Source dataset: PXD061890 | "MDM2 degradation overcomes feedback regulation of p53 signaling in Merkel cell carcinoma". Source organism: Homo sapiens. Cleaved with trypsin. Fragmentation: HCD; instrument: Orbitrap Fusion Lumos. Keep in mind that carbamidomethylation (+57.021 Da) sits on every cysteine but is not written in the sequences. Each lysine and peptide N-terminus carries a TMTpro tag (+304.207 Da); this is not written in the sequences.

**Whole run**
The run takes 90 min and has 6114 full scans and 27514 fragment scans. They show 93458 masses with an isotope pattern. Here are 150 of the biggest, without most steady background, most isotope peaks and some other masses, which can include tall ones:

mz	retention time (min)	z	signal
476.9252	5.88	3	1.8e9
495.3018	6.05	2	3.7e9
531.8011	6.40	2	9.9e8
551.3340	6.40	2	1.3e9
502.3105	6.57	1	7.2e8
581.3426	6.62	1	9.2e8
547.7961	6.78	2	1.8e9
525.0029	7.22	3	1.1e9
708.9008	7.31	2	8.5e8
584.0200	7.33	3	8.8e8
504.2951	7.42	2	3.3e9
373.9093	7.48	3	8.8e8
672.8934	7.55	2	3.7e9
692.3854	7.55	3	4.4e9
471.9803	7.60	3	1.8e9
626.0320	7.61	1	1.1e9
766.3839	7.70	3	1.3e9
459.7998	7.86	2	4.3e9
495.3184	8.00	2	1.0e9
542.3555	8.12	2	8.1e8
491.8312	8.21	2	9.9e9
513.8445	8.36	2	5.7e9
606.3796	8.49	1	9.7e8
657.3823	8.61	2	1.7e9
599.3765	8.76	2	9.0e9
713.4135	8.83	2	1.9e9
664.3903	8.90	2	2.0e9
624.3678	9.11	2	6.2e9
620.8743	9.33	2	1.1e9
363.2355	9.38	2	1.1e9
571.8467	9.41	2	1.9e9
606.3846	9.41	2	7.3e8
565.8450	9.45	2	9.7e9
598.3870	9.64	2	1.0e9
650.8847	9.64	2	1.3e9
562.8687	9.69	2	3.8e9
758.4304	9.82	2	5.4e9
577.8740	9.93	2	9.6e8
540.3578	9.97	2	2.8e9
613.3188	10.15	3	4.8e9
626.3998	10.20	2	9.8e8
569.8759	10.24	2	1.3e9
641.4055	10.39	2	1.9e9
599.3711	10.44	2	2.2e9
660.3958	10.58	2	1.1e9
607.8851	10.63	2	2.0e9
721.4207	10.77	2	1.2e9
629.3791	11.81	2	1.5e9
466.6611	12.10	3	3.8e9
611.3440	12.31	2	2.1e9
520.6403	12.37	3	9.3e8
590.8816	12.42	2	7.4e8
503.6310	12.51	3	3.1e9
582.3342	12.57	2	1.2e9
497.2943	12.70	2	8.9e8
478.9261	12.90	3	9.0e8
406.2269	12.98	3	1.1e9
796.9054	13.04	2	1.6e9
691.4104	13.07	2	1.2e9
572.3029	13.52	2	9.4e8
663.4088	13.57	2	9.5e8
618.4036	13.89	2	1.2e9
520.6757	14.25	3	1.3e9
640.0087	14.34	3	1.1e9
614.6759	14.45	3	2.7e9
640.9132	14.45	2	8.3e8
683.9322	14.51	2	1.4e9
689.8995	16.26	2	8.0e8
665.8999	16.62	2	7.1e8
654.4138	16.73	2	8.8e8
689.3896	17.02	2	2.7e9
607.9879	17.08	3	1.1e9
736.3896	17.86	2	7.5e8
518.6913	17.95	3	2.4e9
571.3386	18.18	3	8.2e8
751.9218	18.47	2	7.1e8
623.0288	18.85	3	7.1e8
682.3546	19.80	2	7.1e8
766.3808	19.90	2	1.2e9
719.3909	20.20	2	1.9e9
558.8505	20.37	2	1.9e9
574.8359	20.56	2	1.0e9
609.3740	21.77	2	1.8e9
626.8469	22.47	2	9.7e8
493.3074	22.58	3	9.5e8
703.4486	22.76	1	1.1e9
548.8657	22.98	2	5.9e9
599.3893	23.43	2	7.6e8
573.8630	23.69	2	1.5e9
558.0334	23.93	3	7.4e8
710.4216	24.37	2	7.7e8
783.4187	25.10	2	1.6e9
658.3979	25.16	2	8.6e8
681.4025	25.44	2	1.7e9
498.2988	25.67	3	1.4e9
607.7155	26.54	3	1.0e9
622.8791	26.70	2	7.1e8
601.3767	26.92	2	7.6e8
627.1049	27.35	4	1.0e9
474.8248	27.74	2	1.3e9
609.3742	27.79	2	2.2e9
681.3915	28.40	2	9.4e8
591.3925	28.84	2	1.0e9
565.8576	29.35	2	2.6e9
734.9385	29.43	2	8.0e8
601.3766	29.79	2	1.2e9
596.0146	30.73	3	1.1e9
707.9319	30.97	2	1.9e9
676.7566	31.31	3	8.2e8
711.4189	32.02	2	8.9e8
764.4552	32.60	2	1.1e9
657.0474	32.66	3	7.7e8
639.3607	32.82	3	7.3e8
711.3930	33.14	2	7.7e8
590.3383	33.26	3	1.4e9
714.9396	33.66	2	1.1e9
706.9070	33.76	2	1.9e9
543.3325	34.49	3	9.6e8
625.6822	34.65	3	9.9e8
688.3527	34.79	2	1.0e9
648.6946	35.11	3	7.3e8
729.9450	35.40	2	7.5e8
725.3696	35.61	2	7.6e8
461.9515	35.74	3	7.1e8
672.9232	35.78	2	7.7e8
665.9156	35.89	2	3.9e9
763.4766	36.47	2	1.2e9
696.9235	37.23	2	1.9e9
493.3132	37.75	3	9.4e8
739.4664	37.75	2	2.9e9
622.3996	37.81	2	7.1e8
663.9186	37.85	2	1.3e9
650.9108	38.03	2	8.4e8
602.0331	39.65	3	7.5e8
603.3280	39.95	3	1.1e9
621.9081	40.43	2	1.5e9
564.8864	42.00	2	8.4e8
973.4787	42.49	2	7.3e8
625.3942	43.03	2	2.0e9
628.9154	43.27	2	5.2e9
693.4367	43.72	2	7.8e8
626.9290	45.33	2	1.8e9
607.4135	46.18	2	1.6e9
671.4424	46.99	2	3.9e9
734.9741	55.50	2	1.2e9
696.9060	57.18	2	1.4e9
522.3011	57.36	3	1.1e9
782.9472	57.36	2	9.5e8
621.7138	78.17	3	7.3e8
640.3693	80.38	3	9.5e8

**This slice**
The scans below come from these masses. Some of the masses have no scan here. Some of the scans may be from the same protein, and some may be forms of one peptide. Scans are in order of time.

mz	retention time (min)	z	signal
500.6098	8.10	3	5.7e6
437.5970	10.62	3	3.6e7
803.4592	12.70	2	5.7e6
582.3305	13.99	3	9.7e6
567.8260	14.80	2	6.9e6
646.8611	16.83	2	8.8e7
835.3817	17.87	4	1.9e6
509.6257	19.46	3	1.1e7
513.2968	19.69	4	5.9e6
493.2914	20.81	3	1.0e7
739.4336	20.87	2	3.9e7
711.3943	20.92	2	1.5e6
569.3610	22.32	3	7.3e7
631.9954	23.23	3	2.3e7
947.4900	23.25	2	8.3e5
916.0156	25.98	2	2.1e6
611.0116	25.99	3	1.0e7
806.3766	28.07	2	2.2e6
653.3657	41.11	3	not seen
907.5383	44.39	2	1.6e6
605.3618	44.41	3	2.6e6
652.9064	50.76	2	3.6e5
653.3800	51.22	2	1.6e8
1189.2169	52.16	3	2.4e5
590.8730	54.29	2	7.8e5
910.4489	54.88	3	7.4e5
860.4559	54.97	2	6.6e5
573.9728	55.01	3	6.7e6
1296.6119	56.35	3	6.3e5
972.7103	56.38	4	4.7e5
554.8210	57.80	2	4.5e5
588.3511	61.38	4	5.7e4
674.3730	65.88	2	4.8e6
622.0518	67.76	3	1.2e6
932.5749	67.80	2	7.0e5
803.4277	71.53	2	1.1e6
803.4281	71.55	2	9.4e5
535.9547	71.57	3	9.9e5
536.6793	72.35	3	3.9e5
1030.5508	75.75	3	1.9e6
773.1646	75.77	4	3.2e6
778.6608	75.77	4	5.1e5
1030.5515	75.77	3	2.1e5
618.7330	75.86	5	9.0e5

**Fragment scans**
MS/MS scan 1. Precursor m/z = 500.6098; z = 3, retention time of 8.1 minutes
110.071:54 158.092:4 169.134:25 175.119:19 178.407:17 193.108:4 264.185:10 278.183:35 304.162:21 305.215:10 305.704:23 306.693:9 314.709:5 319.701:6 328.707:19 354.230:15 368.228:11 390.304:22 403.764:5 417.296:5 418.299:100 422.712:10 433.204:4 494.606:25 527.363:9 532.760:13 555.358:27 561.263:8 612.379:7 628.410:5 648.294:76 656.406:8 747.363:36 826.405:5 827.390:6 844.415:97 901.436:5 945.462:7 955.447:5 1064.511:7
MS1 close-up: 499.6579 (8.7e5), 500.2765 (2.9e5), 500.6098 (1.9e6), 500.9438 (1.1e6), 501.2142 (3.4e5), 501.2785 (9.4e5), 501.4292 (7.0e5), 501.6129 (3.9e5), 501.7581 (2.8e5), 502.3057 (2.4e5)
Hits:
#1 IHTPVSQEER (near certain)
Protein: A-kinase anchor protein 9 (AKAP9, Q99996)
Matched peaks: b(1) 418.30; y(7) 844.42; y(5) 648.29; imm. H 110.07; y(6) 747.36; b(2)^2 278.18; b(2) 555.36; p-H2O^3 494.61; a(1) 390.30; y(2) 304.16; y(1) 175.12; b(3)^2 328.71; y(9)-H2O^2 532.76; b(4)-H2O^2 368.23; tag ion 305.22; y(7)^2 422.71; a(2) 527.36; y(4) 561.26; b(3) 656.41; y(8) 945.46; y(9)-H2O 1064.51; b(3)-H2O^2 319.70; y(7)-NH3 827.39; a(3) 628.41; y(7)-H2O 826.41; y(3) 433.20; y(1)-NH3 158.09

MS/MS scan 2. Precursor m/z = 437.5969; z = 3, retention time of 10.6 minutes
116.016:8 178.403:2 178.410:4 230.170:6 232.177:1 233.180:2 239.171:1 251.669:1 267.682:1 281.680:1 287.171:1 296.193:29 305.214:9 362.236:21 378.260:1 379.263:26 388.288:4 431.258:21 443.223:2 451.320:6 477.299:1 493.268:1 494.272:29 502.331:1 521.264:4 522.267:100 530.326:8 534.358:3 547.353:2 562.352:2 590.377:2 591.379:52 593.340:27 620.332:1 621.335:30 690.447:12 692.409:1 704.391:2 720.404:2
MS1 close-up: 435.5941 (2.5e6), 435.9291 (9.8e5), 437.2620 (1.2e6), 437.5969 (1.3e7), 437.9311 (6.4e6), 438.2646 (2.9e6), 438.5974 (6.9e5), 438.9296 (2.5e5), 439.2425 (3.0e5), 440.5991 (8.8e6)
Hits:
#1 GCVVGT(-h2o)K (very likely)
Protein: Large ribosomal subunit protein uL3 (RPL3, P39023)
Matched peaks: b(2) 522.27; y(3) 591.38; b(3) 621.34; y(3)^2 296.19; a(2) 494.27; a(3) 593.34; b(1) 362.24; y(4) 690.45; tag ion 305.21; y(1) 451.32; y(2) 534.36; b(4) 720.40; a(4) 692.41; y(2)^2 267.68

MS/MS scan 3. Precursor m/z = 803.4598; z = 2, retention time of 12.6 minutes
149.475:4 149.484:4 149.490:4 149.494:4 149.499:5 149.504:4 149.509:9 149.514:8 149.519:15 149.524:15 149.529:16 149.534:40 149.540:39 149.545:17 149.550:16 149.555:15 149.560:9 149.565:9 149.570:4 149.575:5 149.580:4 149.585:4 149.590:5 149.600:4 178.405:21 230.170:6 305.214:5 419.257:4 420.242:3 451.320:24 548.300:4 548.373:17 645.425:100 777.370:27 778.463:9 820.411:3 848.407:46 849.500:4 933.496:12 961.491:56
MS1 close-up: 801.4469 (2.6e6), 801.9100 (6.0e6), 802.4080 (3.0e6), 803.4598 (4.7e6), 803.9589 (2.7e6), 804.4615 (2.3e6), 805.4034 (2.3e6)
Hits:
#1 NENDAIPPK (near certain)
Protein: Afadin (AFDN, P55196)
Matched peaks: y(3) 645.43; b(6) 961.49; b(5) 848.41; b(4) 777.37; y(1) 451.32; y(2) 548.37; a(6) 933.50; tag ion 305.21; b(2) 548.30; b(1) 419.26; a(5) 820.41

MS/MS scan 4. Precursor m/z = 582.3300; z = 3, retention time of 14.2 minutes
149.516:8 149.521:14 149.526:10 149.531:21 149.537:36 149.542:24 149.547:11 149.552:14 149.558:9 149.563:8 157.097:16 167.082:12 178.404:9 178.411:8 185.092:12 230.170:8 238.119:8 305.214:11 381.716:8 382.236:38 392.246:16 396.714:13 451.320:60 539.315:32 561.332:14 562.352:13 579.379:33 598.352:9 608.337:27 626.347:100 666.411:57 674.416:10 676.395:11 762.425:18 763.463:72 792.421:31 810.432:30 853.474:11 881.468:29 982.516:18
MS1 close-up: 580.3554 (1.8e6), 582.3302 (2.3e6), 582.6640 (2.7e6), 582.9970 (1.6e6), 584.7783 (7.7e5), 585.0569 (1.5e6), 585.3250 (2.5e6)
Hits:
#1 SFSPSATPSQK (near certain)
Protein: DNA polymerase alpha subunit B (POLA2, Q14181)
Matched peaks: b(3) 626.35; y(4) 763.46; y(1) 451.32; y(3) 666.41; y(4)^2 382.24; y(2) 579.38; b(2) 539.32; b(5)-H2O 792.42; b(5) 810.43; b(6) 881.47; b(3)-H2O 608.34; b(7) 982.52; internal-SP-CO 157.10; b(1) 392.25; y(2)-NH3 562.35; internal-SP-H2O 167.08; internal-SP 185.09; a(6) 853.47; tag ion 305.21; a(3) 598.35

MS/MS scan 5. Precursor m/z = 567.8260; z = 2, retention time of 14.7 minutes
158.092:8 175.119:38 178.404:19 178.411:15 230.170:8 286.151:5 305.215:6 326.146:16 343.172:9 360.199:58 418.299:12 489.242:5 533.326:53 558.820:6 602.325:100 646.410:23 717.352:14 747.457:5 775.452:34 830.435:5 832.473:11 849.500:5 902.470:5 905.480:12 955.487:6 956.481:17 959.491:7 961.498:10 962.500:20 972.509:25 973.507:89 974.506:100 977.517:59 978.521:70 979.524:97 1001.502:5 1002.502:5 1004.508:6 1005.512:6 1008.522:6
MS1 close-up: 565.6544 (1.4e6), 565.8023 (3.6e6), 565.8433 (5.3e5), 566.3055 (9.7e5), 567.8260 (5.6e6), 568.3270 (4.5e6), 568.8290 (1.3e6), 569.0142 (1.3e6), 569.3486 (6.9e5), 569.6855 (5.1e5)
Hits:
#1 LDLEGQR (near certain)
Protein: A-kinase anchor protein 9 (AKAP9, Q99996)
Matched peaks: y(5) 602.33; y(3) 360.20; b(2) 533.33; y(1) 175.12; b(4) 775.45; b(3) 646.41; y(6) 717.35; b(1) 418.30; b(5) 832.47; y(3)-NH3 343.17; y(1)-NH3 158.09; tag ion 305.22; p-H2O^2 558.82; y(2)-NH3 286.15; y(4) 489.24; a(4) 747.46

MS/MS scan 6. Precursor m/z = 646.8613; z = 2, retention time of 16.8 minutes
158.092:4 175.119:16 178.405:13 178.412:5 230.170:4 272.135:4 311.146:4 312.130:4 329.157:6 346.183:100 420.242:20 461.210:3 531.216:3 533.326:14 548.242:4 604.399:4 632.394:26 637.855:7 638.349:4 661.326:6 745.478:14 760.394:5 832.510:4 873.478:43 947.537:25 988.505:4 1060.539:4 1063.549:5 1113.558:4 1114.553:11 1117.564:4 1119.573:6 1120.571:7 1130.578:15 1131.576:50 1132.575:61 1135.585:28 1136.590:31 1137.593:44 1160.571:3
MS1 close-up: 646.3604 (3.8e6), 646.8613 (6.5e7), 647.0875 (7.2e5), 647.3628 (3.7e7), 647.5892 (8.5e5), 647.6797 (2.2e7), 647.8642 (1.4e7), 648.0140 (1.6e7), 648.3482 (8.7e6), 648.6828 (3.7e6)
Hits:
#1 DLVLSDGNR (near certain)
Protein: RNA-binding protein 5 (RBM5, P52756)
Matched peaks: y(3) 346.18; y(8) 873.48; b(3) 632.39; b(6) 947.54; b(1) 420.24; y(1) 175.12; b(4) 745.48; b(2) 533.33; p-H2O^2 637.86; y(3)-NH3 329.16; y(6) 661.33; y(7) 760.39; y(5) 548.24; p-NH3^2 638.35; y(2)-NH3 272.14; y(1)-NH3 158.09; a(3) 604.40; b(5) 832.51; y(4) 461.21; y(5)-NH3 531.22

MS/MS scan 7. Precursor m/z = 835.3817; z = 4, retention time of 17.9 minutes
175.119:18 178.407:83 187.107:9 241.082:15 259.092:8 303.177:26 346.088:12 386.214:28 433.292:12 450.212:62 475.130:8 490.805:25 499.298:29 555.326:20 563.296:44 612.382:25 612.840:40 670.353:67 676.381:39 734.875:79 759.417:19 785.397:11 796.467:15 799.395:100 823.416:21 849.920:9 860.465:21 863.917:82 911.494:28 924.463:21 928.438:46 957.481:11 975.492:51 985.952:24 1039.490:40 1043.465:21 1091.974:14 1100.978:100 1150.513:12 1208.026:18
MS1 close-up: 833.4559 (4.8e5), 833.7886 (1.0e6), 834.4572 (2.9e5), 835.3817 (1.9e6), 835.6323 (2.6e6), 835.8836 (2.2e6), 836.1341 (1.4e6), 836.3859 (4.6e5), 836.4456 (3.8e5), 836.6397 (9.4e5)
Hits:
#1 QKDEDDEEEEDDDVDTM(ox)LIM(ox)QR (near certain)
Protein: Afadin (AFDN, P55196)
Matched peaks: b(8)^2 799.40; b(13)^2 1100.98; b(9)^2 863.92; b(7)^2 734.88; b(6)^2 670.35; y(3) 450.21; y(8)-CH4SO 975.49; b(10)^2 928.44; y(4) 563.30; b(5)^2 612.84; y(8) 1039.49; y(5) 676.38; y(4)-CH4SO 499.30; y(3)-CH4SO 386.21; y(2) 303.18; y(5)-CH4SO 612.38; b(3)^2 490.81; b(11)^2 985.95; y(7)-CH4SO 860.47; y(6) 823.42; b(12)^2 1043.47; y(7) 924.46; b(4)^2 555.33; y(6)-CH4SO 759.42; y(1) 175.12; b(15)^2 1208.03; internal-EE-H2O 241.08; b(13)-H2O^2 1091.97; b(14)^2 1150.51; b(2)^2 433.29; internal-DDD 346.09; internal-DEDD 475.13; internal-EE 259.09

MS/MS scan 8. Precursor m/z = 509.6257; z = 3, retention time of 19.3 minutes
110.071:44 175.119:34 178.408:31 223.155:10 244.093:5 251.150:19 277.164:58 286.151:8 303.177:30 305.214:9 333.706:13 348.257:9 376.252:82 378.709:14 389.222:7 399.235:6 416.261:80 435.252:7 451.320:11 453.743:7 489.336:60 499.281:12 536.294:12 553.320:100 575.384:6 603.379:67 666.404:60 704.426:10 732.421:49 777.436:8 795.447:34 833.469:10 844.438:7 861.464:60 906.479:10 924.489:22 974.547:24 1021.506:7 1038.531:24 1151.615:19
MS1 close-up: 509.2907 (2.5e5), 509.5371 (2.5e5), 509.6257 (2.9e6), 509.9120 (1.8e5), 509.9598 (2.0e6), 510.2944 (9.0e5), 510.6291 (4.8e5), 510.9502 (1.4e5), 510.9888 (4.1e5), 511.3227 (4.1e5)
Hits:
#1 ALNEELHLQR (near certain)
Protein: A-kinase anchor protein 9 (AKAP9, Q99996)
Matched peaks: y(4) 553.32; b(1) 376.25; y(3) 416.26; b(3) 603.38; b(5) 861.46; b(2) 489.34; y(5) 666.40; y(4)^2 277.16; b(4) 732.42; imm. H 110.07; y(6) 795.45; y(1) 175.12; y(2) 303.18; y(8) 1038.53; b(6) 974.55; y(7) 924.49; internal-LH 251.15; y(9) 1151.62; y(5)^2 333.71; y(4)-NH3 536.29; internal-LH-CO 223.16; a(5) 833.47; a(4) 704.43; y(7)-H2O 906.48; tag ion 305.21; a(1) 348.26; y(6)-H2O 777.44; y(2)-NH3 286.15; b(5)-NH3 844.44; y(6)-H2O^2 389.22; y(7)-H2O^2 453.74; y(8)-NH3 1021.51; y(3)-NH3 399.24; a(3) 575.38; internal-NE 244.09

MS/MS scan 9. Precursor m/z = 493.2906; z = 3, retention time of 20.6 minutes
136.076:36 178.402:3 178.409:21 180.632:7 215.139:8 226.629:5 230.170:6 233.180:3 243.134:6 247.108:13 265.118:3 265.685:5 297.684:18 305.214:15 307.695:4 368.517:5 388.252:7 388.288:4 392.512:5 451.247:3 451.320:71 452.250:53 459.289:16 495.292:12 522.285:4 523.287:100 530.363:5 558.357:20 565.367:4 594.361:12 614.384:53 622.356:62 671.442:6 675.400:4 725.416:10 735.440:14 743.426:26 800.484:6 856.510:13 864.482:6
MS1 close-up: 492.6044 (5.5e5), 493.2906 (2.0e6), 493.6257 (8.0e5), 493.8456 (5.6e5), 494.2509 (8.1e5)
Hits:
#1 M(ox)AVIEYK (near certain)
Protein: Large ribosomal subunit protein bL17m (MRPL17, Q9NRX2)
Matched peaks: b(2) 523.29; y(1) 451.32; b(3) 622.36; b(1) 452.25; y(2) 614.38; imm. Y 136.08; y(3) 743.43; b(3)-CH4SO 558.36; b(2)-CH4SO 459.29; tag ion 305.21; b(4) 735.44; y(4) 856.51; a(3) 594.36; a(2) 495.29; y(3)-H2O 725.42; internal-IE-CO 215.14; b(4)-CH4SO 671.44; b(5) 864.48; internal-IE 243.13; b(5)-CH4SO 800.48; y(2)^2 307.70

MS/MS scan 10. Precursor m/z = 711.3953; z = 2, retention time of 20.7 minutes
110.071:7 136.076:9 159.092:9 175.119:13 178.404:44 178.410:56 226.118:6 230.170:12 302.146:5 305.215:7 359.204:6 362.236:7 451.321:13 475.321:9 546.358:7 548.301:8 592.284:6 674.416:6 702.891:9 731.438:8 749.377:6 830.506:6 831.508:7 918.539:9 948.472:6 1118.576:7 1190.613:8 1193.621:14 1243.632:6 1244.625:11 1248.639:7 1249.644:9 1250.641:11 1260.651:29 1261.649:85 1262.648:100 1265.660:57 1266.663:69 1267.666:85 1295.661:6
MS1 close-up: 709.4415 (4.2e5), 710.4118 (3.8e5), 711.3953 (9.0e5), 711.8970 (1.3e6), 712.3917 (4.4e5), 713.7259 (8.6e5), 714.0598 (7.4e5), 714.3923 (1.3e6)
Hits:
#1 GLAQGVSWSGR (very likely)
Protein: DNA polymerase alpha subunit B (POLA2, Q14181)
Matched peaks: y(1) 175.12; imm. W 159.09; b(2) 475.32; b(5) 731.44; tag ion 305.22; b(1) 362.24; b(3) 546.36; b(6) 830.51; b(4) 674.42; y(5) 592.28; y(3)-NH3 302.15

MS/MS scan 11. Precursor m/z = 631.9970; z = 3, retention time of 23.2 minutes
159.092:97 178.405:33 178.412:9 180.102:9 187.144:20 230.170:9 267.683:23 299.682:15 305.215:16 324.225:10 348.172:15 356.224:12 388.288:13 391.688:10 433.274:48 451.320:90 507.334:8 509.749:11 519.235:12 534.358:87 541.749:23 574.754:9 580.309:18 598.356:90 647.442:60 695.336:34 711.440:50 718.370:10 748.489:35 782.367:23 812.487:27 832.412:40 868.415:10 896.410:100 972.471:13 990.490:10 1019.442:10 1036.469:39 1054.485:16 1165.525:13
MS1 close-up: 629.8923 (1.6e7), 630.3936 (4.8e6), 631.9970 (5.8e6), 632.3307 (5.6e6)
Hits:
#1 QM(ox)DSNWTLM(ox)K (near certain)
Protein: Xaa-Pro aminopeptidase 1 (XPNPEP1, Q9NQW7)
Matched peaks: b(5) 896.41; imm. W 159.09; y(2) 598.36; y(1) 451.32; y(2)-CH4SO 534.36; y(3)-CH4SO 647.44; y(3) 711.44; b(1) 433.27; b(5)-CH4SO 832.41; y(4)-CH4SO 748.49; b(3) 695.34; y(4) 812.49; b(4) 782.37; y(2)-CH4SO^2 267.68; b(2) 580.31; tag ion 305.22; y(2)^2 299.68; b(7)-H2O 1165.53; y(3)^2 356.22; y(3)-CH4SO^2 324.23; a(5) 868.42; b(4)-CH4SO 718.37

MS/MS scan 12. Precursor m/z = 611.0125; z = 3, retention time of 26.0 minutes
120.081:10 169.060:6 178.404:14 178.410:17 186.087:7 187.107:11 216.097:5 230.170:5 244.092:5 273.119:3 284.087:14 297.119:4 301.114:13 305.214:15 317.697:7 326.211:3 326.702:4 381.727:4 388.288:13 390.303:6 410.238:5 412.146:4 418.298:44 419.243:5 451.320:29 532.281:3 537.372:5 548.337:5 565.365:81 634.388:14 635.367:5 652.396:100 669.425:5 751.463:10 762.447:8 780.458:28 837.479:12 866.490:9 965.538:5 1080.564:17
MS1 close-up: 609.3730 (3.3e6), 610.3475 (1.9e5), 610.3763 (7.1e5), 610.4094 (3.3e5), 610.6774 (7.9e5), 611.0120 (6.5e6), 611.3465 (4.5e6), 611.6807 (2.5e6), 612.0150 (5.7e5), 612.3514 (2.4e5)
Hits:
#1 LFSQGQDVSNK (near certain)
Protein: Afadin (AFDN, P55196)
Matched peaks: b(3) 652.40; b(2) 565.37; b(1) 418.30; y(1) 451.32; b(4) 780.46; b(7) 1080.56; tag ion 305.21; b(3)-H2O 634.39; internal-GQD 301.11; b(5) 837.48; internal-VS 187.11; imm. F 120.08; y(4) 751.46; y(5) 866.49; b(4)-H2O 762.45; internal-QG 186.09; y(3)-H2O^2 317.70; a(1) 390.30; y(3)-NH3 635.37; a(2) 537.37; internal-SQ 216.10; y(2)-NH3 548.34; internal-QD 244.09; b(6) 965.54; y(3)^2 326.70; internal-SQG 273.12

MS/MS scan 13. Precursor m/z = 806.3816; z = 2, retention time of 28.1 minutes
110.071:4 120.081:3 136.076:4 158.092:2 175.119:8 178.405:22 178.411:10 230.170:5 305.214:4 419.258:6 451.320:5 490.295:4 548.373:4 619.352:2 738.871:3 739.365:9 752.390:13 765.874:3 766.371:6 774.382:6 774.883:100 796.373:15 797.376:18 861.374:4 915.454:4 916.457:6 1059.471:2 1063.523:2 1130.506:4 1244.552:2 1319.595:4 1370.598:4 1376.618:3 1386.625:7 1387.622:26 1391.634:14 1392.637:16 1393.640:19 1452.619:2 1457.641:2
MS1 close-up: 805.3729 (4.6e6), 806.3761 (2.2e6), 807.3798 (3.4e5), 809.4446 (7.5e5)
Hits:
#1 NAFDYFNNM(ox)R (near certain)
Protein: WD repeat-containing protein 44 (WDR44, Q5JSH3)
Matched peaks: p-H2O^2 797.38; y(6)-CH4SO 796.37; b(4) 752.39; y(1) 175.12; b(1) 419.26; p-CH4SO^2 774.38; b(5) 915.45; imm. Y 136.08; tag ion 305.21; b(2) 490.30; imm. F 120.08; b(3)-H2O 619.35; y(1)-NH3 158.09

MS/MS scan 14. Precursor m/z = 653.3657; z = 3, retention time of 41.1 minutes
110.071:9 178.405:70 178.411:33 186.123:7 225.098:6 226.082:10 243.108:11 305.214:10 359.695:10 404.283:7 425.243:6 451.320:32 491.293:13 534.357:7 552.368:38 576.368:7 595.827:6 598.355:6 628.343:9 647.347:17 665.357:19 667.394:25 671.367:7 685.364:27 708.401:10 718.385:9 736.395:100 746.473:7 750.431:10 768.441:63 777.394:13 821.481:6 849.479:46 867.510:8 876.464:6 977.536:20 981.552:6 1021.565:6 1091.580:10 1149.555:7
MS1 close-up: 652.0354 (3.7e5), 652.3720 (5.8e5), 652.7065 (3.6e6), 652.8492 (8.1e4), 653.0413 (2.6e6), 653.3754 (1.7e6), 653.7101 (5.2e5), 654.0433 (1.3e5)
Hits:
#1 WSSAIQNVTDTK (near certain)
Protein: Unconventional myosin-X (MYO10, Q9HD67)
Matched peaks: b(4) 736.40; y(4) 768.44; b(5) 849.48; y(2) 552.37; y(1) 451.32; y(3) 667.39; b(6) 977.54; b(3) 665.36; b(3)-H2O 647.35; b(1) 491.29; internal-QN 243.11; b(7) 1091.58; tag ion 305.21; a(4) 708.40; y(4)-H2O 750.43; b(4)-H2O 718.39; y(5) 867.51; y(2)-H2O 534.36; y(6) 981.55; a(5) 821.48

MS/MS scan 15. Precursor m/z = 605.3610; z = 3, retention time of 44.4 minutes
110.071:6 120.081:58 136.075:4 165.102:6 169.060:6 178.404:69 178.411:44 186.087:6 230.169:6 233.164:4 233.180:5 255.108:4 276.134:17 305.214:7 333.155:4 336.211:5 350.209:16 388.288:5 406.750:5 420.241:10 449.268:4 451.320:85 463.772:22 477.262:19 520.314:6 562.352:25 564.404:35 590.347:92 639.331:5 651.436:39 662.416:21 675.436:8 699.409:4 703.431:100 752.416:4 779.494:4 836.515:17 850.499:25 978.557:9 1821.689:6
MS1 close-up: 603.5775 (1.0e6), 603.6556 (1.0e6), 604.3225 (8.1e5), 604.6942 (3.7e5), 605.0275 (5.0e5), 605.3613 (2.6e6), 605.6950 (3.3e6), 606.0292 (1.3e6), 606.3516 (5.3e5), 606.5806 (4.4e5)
Hits:
#1 DGIIFQGQSLK (near certain)
Protein: Splicing factor U2AF 65 kDa subunit (U2AF2, P26368)
Matched peaks: b(4) 703.43; b(3) 590.35; y(1) 451.32; imm. F 120.08; y(3) 651.44; y(2) 564.40; a(3) 562.35; b(5) 850.50; b(2) 477.26; y(5) 836.52; internal-FQ 276.13; b(1) 420.24; b(6) 978.56; a(4) 675.44; tag ion 305.21; internal-QG 186.09; internal-FQG 333.16; y(4) 779.49; a(2) 449.27

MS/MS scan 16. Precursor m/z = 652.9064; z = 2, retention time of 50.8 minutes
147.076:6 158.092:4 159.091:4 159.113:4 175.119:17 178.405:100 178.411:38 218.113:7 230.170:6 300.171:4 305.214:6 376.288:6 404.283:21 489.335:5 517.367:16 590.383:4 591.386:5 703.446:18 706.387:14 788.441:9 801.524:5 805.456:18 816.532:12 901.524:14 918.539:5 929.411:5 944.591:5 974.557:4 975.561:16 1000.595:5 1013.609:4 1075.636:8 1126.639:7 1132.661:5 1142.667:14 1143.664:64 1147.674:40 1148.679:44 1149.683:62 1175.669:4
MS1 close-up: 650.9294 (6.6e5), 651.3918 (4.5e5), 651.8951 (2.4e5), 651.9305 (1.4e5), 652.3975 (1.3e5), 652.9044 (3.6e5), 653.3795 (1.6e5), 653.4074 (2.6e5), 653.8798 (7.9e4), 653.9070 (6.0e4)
Hits:
#1 VIWLQSVR (near certain)
Protein: Chaperone Ric-8A (RIC8A, Q9NPQ8)
Matched peaks: b(1) 404.28; b(3) 703.45; y(1) 175.12; b(2) 517.37; y(7) 901.52; b(4) 816.53; y(6) 788.44; tag ion 305.21; a(1) 376.29; b(5) 944.59; imm. W 159.09; y(1)-NH3 158.09; b(6)-H2O 1013.61
Likely also present: LACGVIGIAQ, charge 2, m/z 653.38; its peaks: y(1) 147.08; y(2) 218.11; b(2) 489.34; b(4) 706.39; b(5) 805.46; b(6) 918.54; b(7) 975.56

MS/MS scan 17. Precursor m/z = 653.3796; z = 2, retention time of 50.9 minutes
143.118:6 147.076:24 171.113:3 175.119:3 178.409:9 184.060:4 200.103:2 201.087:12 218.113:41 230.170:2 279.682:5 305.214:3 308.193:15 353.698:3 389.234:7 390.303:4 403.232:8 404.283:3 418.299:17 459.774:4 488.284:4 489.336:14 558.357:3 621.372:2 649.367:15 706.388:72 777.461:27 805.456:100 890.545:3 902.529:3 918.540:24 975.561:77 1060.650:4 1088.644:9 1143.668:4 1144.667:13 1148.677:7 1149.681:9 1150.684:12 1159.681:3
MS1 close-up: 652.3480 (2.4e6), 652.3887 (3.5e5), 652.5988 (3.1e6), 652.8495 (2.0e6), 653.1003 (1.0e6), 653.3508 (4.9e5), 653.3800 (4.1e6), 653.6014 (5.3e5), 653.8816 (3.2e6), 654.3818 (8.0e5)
Hits:
#1 LACGVIGIAQ (near certain)
Protein: Superoxide dismutase [Cu-Zn] (SOD1, P00441)
Matched peaks: b(5) 805.46; b(7) 975.56; b(4) 706.39; y(2) 218.11; a(5) 777.46; b(6) 918.54; y(1) 147.08; b(1) 418.30; b(3) 649.37; b(2) 489.34; y(2)-NH3 201.09; b(8) 1088.64; internal-IG-CO 143.12; a(8) 1060.65; a(1) 390.30; a(6) 890.55; internal-IG 171.11; b(9) 1159.68; tag ion 305.21; a(3) 621.37; y(2)-H2O 200.10

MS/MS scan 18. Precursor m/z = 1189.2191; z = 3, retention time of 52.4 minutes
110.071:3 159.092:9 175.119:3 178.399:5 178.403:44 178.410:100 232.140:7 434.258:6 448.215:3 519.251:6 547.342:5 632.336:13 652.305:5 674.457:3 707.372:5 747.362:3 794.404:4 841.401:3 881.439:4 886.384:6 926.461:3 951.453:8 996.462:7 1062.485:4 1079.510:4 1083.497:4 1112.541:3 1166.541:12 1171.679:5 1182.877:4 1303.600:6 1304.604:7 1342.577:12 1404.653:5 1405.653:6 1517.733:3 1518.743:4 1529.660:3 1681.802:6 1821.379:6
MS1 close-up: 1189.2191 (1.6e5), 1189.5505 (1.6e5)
Hits:
#1 EICSSDSGSDWGQGIYLTHSQGFDIASEGR at M+2 (near certain)
Protein: A-kinase anchor protein 9 (AKAP9, Q99996)
Matched peaks: y(6) 632.34; y(11) 1166.54; b(10) 1342.58; imm. W 159.09; y(9) 951.45; y(2) 232.14; y(12) M+1 1304.60; b(6) 996.46; y(5) 519.25; y(13) M+1 1405.65; b(1) 434.26; y(12) 1303.60; y(13) 1404.65; b(3) 707.37; b(2) 547.34; y(12)^2 652.31; y(14) M+1 1518.74; b(7) 1083.50; b(5) 881.44; y(10) 1079.51; y(10)-NH3 1062.49; p-NH3^3 1182.88; b(4) 794.40; imm. H 110.07; y(1) 175.12; y(4) 448.22; y(7) 747.36; y(14) 1517.73

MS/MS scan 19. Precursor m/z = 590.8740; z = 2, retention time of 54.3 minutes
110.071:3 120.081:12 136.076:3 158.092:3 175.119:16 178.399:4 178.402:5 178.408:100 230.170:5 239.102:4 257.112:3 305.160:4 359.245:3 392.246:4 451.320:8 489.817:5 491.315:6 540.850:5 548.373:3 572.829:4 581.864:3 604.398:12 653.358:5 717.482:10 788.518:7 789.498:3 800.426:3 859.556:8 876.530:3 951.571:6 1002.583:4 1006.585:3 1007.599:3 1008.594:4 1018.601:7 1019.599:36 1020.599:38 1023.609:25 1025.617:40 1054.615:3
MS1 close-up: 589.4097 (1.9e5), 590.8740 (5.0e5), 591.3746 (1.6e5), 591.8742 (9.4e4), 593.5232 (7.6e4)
Hits:
#1 SVLLAAFR (near certain)
Protein: A-kinase anchor protein 9 (AKAP9, Q99996)
Matched peaks: y(1) 175.12; b(3) 604.40; imm. F 120.08; b(4) 717.48; b(6) 859.56; b(5) 788.52; b(2) 491.32; b(1) 392.25; y(2)-NH3 305.16; y(1)-NH3 158.09; y(7) 789.50; p-H2O^2 581.86

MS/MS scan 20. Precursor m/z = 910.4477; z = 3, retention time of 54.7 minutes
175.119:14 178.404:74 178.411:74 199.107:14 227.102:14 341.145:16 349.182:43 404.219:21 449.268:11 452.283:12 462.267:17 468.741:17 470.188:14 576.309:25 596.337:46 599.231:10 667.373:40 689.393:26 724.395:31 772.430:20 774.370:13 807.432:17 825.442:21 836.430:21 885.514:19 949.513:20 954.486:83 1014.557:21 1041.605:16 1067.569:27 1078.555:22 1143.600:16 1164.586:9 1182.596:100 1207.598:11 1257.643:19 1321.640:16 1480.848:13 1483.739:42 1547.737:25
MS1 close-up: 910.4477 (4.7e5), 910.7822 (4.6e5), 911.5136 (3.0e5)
Hits:
#1 SGFAGTEIDPENEELM(ox)LNISSR (near certain)
Protein: A-kinase anchor protein 9 (AKAP9, Q99996)
Matched peaks: b(9) 1182.60; b(7) 954.49; b(3) 596.34; y(3) 349.18; y(13)-CH4SO 1483.74; b(4) 667.37; b(5) 724.40; b(8) 1067.57; y(6) 689.39; y(5) 576.31; y(13) 1547.74; y(9) 1078.56; y(7) 836.43; b(6) 825.44; y(9)-CH4SO 1014.56; y(8) 949.51; y(7)-CH4SO 772.43; y(11)-CH4SO 1257.64; y(8)-CH4SO 885.51; y(4) 462.27; b(6)-H2O 807.43; y(11) 1321.64; y(10)-CH4SO 1143.60; internal-PEN 341.15; internal-PE-CO 199.11; y(1) 175.12; internal-PE 227.10; internal-PENE 470.19; y(13)^2 774.37; y(10) 1207.60; b(2) 449.27; internal-PENEE 599.23; b(9)-H2O 1164.59

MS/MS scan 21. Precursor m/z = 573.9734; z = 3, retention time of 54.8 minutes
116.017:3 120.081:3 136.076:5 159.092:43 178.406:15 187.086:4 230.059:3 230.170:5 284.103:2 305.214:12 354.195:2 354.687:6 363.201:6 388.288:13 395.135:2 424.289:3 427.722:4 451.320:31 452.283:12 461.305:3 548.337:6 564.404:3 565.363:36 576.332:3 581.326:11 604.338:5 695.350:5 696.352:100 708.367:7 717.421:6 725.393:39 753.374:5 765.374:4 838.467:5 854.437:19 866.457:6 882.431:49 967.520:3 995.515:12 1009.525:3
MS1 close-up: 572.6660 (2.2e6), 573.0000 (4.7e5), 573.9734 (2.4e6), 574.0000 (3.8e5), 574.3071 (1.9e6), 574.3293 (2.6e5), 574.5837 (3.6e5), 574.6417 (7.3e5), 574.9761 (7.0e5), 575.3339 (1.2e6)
Hits:
#1 FEDWLCNK (near certain)
Protein: RNA-binding protein 5 (RBM5, P52756)
Matched peaks: b(3) 696.35; b(4) 882.43; imm. W 159.09; y(3) 725.39; y(2) 565.36; y(1) 451.32; a(4) 854.44; tag ion 305.21; b(1) 452.28; b(5) 995.52; b(2) 581.33; y(3)-NH3 708.37; y(3)^2 363.20; y(3)-NH3^2 354.69; y(2)-NH3 548.34; imm. F 120.08; a(5) 967.52; a(1) 424.29

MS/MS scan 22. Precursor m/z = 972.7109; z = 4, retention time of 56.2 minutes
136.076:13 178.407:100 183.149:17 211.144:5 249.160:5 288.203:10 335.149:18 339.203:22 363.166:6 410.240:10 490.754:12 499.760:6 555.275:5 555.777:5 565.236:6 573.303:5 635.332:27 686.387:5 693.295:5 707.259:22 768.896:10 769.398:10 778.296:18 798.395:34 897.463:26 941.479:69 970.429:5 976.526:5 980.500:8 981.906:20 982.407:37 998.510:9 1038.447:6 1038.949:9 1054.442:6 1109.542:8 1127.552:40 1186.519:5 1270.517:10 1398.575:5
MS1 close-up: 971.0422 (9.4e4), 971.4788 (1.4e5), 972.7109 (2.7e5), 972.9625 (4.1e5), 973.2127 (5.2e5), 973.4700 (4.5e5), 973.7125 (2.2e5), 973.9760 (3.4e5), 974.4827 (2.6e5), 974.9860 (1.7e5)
Hits:
#1 NSEYVTEPIQAYIIPSGDAHQSEYIAPCDCR (very likely)
Protein: Xaa-Pro aminopeptidase 1 (XPNPEP1, Q9NQW7)
Matched peaks: b(7) 1127.55; y(17)^2 M+1 982.41; b(4) 798.40; b(3) 635.33; b(5) 897.46; y(5) 707.26; internal-PIQ 339.20; y(17)^2 981.91; y(2) 335.15; y(6) 778.30; internal-PI-CO 183.15; imm. Y 136.08; y(10) 1270.52; internal-PIQA 410.24; y(18)^2 M+1 1038.95; b(6) 998.51; b(7)-H2O 1109.54; b(6)-H2O 980.50; y(8) 1054.44; internal-PSGDAH 565.24; y(18)^2 1038.45; internal-QAY 363.17; internal-PIQAYI 686.39; internal-PIQAY 573.30; y(11) 1398.58; internal-PI 211.14

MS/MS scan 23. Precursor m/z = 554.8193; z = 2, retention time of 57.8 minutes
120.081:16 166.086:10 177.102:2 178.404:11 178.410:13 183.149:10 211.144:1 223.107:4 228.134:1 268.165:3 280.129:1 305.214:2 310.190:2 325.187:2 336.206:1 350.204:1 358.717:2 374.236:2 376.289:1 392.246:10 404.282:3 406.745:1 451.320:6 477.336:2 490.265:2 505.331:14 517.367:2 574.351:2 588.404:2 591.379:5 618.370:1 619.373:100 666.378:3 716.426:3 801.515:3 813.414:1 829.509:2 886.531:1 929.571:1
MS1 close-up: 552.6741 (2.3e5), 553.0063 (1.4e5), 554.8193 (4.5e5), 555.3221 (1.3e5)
Hits:
#1 SINPLGGF (near certain)
Protein: Large ribosomal subunit protein uL3 (RPL3, P39023)
Matched peaks: b(3) 619.37; imm. F 120.08; b(2) 505.33; y(1) 166.09; b(1) 392.25; internal-PL-CO 183.15; a(3) 591.38; y(2) 223.11; internal-PLG 268.17; a(5) 801.52; b(4) 716.43; y(5) 490.27; b(5) 829.51; a(2) 477.34; internal-INP 325.19; tag ion 305.21; internal-PL 211.14; internal-IN 228.13; b(6) 886.53; y(3) 280.13

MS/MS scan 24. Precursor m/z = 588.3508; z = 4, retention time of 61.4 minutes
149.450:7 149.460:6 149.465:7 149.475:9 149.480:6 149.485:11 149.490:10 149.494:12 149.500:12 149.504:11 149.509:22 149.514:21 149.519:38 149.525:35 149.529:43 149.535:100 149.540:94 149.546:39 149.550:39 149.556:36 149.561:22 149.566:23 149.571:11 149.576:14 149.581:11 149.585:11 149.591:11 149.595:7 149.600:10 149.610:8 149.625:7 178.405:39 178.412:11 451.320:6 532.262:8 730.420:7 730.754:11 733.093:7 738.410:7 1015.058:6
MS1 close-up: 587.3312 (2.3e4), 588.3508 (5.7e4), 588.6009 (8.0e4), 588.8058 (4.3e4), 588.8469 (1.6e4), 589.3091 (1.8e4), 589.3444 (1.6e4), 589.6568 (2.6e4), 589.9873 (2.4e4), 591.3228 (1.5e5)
Hits: not identified

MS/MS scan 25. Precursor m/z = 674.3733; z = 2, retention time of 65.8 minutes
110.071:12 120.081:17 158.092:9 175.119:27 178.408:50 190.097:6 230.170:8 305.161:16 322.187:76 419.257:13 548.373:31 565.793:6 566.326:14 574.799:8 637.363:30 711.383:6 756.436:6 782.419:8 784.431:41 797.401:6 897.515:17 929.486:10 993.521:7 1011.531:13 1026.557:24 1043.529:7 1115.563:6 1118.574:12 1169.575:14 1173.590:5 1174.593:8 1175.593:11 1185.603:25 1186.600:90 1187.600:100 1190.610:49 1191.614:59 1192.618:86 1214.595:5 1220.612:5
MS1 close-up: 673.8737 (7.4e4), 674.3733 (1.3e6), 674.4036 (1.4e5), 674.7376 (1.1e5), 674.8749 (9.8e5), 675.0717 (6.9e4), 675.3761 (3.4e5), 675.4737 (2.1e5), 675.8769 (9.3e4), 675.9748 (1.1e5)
Hits:
#1 NFAFLEFR (near certain)
Protein: Splicing factor U2AF 65 kDa subunit (U2AF2, P26368)
Matched peaks: y(2) 322.19; b(4) 784.43; b(3) 637.36; y(1) 175.12; b(6) 1026.56; imm. F 120.08; b(5) 897.52; y(2)-NH3 305.16; b(2) 566.33; b(1) 419.26; y(7) 929.49; y(1)-NH3 158.09; y(6) 782.42; a(4) 756.44; y(5) 711.38

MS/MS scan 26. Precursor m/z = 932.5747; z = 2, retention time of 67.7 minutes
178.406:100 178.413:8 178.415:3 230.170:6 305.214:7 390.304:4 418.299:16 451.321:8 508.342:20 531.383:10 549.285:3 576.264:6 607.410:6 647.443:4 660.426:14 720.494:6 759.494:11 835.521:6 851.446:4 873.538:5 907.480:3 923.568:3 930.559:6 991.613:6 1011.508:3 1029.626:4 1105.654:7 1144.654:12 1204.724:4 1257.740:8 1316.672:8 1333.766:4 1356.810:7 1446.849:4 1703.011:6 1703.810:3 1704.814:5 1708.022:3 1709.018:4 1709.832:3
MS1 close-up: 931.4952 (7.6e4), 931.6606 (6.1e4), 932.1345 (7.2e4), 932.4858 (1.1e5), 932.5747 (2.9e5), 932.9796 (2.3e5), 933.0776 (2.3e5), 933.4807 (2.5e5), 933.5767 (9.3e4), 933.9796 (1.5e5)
Hits:
#1 LIEVNGVDLVGK (near certain)
Protein: Isoform 8 of Partitioning defective 3 homolog (PARD3, Q8TEW0-8) (or a close relative)
Matched peaks: y(2) 508.34; b(1) 418.30; b(3) 660.43; b(8) 1144.65; b(4) 759.49; b(2) 531.38; y(1) 451.32; b(9) 1257.74; y(8) 1105.65; b(10) 1356.81; tag ion 305.21; y(5) 835.52; y(3) 607.41; y(7) 991.61; y(4) 720.49; b(6) 930.56; b(5) 873.54; a(1) 390.30; b(7) 1029.63; y(10) 1333.77; y(9) 1204.72; y(11) 1446.85; p-H2O^2 923.57

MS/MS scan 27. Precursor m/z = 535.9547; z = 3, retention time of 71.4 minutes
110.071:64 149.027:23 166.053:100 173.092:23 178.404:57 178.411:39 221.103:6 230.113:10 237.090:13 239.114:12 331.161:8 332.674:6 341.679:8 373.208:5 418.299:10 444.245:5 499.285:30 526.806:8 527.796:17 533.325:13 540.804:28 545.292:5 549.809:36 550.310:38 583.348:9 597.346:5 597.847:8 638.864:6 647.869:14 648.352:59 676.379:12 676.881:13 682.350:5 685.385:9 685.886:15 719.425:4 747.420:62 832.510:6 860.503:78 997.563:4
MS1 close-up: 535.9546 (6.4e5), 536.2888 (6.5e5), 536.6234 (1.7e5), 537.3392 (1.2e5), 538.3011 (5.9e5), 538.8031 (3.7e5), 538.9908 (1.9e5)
Hits:
#1 IDDVLHTLTGAM(ox) (near certain)
Protein: Afadin (AFDN, P55196)
Matched peaks: y(1) 166.05; b(5) 860.50; imm. H 110.07; b(4) 747.42; b(3) 648.35; b(7)^2 M+1 550.31; b(7)^2 549.81; b(6)^2 499.29; b(7)-H2O^2 540.80; y(2)-CH4SO 173.09; b(9)-H2O^2 647.87; y(2) 237.09; b(10)-H2O^2 M+1 676.88; b(2) 533.33; b(10)-H2O^2 676.38; internal-HT 239.11; b(1) 418.30; y(3)-CH4SO 230.11; b(10)^2 685.39; y(4)-CH4SO 331.16; internal-HT-H2O 221.10; a(5) 832.51; y(5)-CH4SO 444.25; y(6)-CH4SO 545.29; b(8)-H2O^2 597.35; y(7)-CH4SO 682.35; internal-TLTG 373.21; a(4) 719.43; b(6) 997.56

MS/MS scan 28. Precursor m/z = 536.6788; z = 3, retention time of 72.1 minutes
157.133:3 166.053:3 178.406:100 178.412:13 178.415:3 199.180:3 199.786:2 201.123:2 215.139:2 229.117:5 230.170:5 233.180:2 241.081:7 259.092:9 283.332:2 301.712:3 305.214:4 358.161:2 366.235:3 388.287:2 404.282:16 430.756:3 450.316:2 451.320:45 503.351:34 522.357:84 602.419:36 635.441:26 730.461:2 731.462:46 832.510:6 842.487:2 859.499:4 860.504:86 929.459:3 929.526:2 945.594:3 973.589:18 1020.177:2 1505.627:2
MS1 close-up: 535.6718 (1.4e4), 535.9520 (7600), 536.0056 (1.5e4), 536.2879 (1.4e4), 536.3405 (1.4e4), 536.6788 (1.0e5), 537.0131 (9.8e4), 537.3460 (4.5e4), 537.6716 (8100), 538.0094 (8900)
Hits:
#1 VVVEELLAK (near certain)
Protein: Isoform 2 of Serine/threonine-protein phosphatase 6 regulatory ankyrin repeat subunit B (ANKRD44, Q8N8A2-2) (or a close relative)
Matched peaks: b(5) 860.50; y(2) 522.36; b(4) 731.46; y(1) 451.32; b(3) 602.42; b(2) 503.35; y(3) 635.44; b(6) 973.59; b(1) 404.28; internal-EE 259.09; internal-EE-H2O 241.08; a(5) 832.51; internal-VE 229.12; tag ion 305.21; a(6) 945.59; internal-VEE 358.16; internal-VE-CO 201.12; b(5)-H2O 842.49

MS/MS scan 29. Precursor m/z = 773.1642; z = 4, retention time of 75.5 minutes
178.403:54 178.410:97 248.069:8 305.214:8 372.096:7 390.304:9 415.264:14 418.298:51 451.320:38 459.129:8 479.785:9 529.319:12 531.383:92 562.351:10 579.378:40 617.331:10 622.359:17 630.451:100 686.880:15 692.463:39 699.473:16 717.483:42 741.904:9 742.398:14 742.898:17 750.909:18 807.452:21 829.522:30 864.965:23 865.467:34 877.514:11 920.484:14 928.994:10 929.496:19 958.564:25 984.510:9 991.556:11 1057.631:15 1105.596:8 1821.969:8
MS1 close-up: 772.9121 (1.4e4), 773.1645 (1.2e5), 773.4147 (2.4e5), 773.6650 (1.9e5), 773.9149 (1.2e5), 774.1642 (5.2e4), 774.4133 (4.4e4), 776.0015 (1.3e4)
Hits:
#1 ILVSCNNQQDLQEWVEHLQK (near certain)
Protein: Rho guanine nucleotide exchange factor 7 (ARHGEF7, Q14155)
Matched peaks: b(3) 630.45; b(2) 531.38; b(1) 418.30; b(4) 717.48; y(2) 579.38; y(3) 692.46; y(1) 451.32; y(11)^2 M+1 865.47; y(4) 829.52; y(5) 958.56; y(11)^2 864.97; y(10)^2 807.45; y(12)^2 M+1 929.50; y(9)^2 750.91; y(7)^2 622.36; y(9)-NH3^2 M+1 742.90; b(4)-H2O 699.47; y(8)^2 686.88; y(6) 1057.63; y(12)-NH3^2 920.48; y(9)-NH3^2 742.40; y(4)^2 415.26; y(6)^2 529.32; b(5) 877.51; b(6) 991.56; y(12)^2 928.99; y(2)-NH3 562.35; y(13)-NH3^2 984.51; y(9)-H2O^2 741.90; y(5)^2 479.79; a(1) 390.30; internal-SC 248.07; tag ion 305.21; b(7) 1105.60

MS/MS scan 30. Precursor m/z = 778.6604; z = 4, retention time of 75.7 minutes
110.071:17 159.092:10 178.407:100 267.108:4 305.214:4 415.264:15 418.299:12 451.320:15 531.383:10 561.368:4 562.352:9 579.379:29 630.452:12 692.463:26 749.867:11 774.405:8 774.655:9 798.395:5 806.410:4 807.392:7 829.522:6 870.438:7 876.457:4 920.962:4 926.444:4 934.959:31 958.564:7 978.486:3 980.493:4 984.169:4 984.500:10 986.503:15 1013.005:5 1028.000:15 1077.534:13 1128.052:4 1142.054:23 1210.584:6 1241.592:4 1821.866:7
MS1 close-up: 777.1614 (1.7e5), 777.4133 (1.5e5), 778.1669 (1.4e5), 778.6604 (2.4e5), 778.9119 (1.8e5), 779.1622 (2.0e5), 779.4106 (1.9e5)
Hits:
#1 ILVSCNNQQDLQEWVEHLQK + a sodium ion in place of a proton (+21.982 Da) (site open) (toss-up)
Protein: Rho guanine nucleotide exchange factor 7 (ARHGEF7, Q14155), if the peptide is right
Matched peaks: y(2) 579.38; y(3) 692.46; imm. H 110.07; y(1) 451.32; y(4)^2 415.26; b(1) 418.30; b(3) 630.45; imm. W 159.09; b(2) 531.38; y(2)-NH3 562.35; p-NH3^4 M+1 774.66; p-NH3^4 774.41; y(5) 958.56; y(4) 829.52; b(17)^2 1210.58; y(2)-H2O 561.37; tag ion 305.21; y(17)^2 1241.59

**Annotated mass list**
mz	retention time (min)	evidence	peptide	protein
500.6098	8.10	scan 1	IHTPVSQEER	AKAP9
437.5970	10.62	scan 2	GCVVGT(-h2o)K	RPL3
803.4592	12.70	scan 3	NENDAIPPK	AFDN
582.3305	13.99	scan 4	SFSPSATPSQK	POLA2
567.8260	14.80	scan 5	LDLEGQR	AKAP9
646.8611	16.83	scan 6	DLVLSDGNR	RBM5
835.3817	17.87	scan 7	QKDEDDEEEEDDDVDTM(ox)LIM(ox)QR	AFDN
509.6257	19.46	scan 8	ALNEELHLQR	AKAP9
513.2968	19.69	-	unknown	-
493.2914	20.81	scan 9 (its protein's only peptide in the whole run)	M(ox)AVIEYK	MRPL17 (rests on one peptide)
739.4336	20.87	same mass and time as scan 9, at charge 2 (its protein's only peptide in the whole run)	M(ox)AVIEYK	MRPL17 (rests on one peptide)
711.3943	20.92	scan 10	GLAQGVSWSGR	POLA2
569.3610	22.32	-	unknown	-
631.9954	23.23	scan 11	QM(ox)DSNWTLM(ox)K	XPNPEP1
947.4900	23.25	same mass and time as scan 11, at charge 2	QM(ox)DSNWTLM(ox)K	XPNPEP1
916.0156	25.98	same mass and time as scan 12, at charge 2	LFSQGQDVSNK	AFDN
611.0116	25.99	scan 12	LFSQGQDVSNK	AFDN
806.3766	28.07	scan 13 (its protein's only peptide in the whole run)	NAFDYFNNM(ox)R	WDR44 (rests on one peptide)
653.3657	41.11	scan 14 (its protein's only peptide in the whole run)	WSSAIQNVTDTK	MYO10 (rests on one peptide)
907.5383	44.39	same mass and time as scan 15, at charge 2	DGIIFQGQSLK	U2AF2
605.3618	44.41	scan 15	DGIIFQGQSLK	U2AF2
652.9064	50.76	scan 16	VIWLQSVR	RIC8A
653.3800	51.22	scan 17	LACGVIGIAQ	SOD1
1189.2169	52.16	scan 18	EICSSDSGSDWGQGIYLTHSQGFDIASEGR at M+2	AKAP9
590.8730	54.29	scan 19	SVLLAAFR	AKAP9
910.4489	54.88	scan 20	SGFAGTEIDPENEELM(ox)LNISSR	AKAP9
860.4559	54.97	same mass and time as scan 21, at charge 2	FEDWLCNK	RBM5
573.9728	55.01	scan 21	FEDWLCNK	RBM5
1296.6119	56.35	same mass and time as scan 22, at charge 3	NSEYVTEPIQAYIIPSGDAHQSEYIAPCDCR	XPNPEP1
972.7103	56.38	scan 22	NSEYVTEPIQAYIIPSGDAHQSEYIAPCDCR	XPNPEP1
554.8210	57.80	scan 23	SINPLGGF	RPL3
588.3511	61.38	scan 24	unknown	-
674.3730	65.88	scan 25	NFAFLEFR	U2AF2
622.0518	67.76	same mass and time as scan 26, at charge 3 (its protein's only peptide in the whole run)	LIEVNGVDLVGK	PARD3 (or a close relative) (rests on one peptide)
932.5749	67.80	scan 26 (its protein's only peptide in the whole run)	LIEVNGVDLVGK	PARD3 (or a close relative) (rests on one peptide)
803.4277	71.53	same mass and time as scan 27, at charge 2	IDDVLHTLTGAM(ox)	AFDN
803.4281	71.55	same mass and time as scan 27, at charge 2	IDDVLHTLTGAM(ox)	AFDN
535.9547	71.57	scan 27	IDDVLHTLTGAM(ox)	AFDN
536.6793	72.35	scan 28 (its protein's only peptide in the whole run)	VVVEELLAK	ANKRD44 (or a close relative) (rests on one peptide)
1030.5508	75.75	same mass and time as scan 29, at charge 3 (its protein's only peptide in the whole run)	ILVSCNNQQDLQEWVEHLQK	ARHGEF7 (rests on one peptide)
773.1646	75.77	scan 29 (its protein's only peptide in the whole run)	ILVSCNNQQDLQEWVEHLQK	ARHGEF7 (rests on one peptide)
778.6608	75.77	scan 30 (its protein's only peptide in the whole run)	ILVSCNNQQDLQEWVEHLQK and a sodium ion in place of a proton (+21.982 Da), position not fixed by the fragments (only a guess)	ARHGEF7, if the peptide is right (rests on one peptide)
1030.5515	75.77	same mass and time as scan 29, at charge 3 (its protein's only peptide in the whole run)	ILVSCNNQQDLQEWVEHLQK	ARHGEF7 (rests on one peptide)
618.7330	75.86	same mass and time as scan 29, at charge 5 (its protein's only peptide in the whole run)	ILVSCNNQQDLQEWVEHLQK	ARHGEF7 (rests on one peptide)

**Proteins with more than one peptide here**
- Scans 1, 5, 8, 18, 19 and 20: 6 peptides of A-kinase anchor protein 9 (AKAP9, Q99996). These scans cover residues 793-802, 895-904, 1828-1849, 2899-2928, 3039-3046 and 3429-3435 of its 3907 residues.
- Scans 2 and 23: 2 peptides of Large ribosomal subunit protein uL3 (RPL3, P39023). These scans cover residues 313-320 and 335-341 of its 403 residues.
- Scans 3, 7, 12 and 27: 4 peptides of Afadin (AFDN, P55196). These scans cover residues 130-138, 759-770, 1575-1596 and 1797-1807 of its 1824 residues.
- Scans 4 and 10: 2 peptides of DNA polymerase alpha subunit B (POLA2, Q14181). These scans cover residues 150-160 and 175-185 of its 598 residues.
- Scans 6 and 21: 2 peptides of RNA-binding protein 5 (RBM5, P52756). These scans cover residues 182-189 and 319-327 of its 815 residues.
- Scans 11 and 22: 2 peptides of Xaa-Pro aminopeptidase 1 (XPNPEP1, Q9NQW7). These scans cover residues 19-49 and 85-94 of its 623 residues.
- Scans 15 and 25: 2 peptides of Splicing factor U2AF 65 kDa subunit (U2AF2, P26368). These scans cover residues 196-203 and 215-225 of its 475 residues.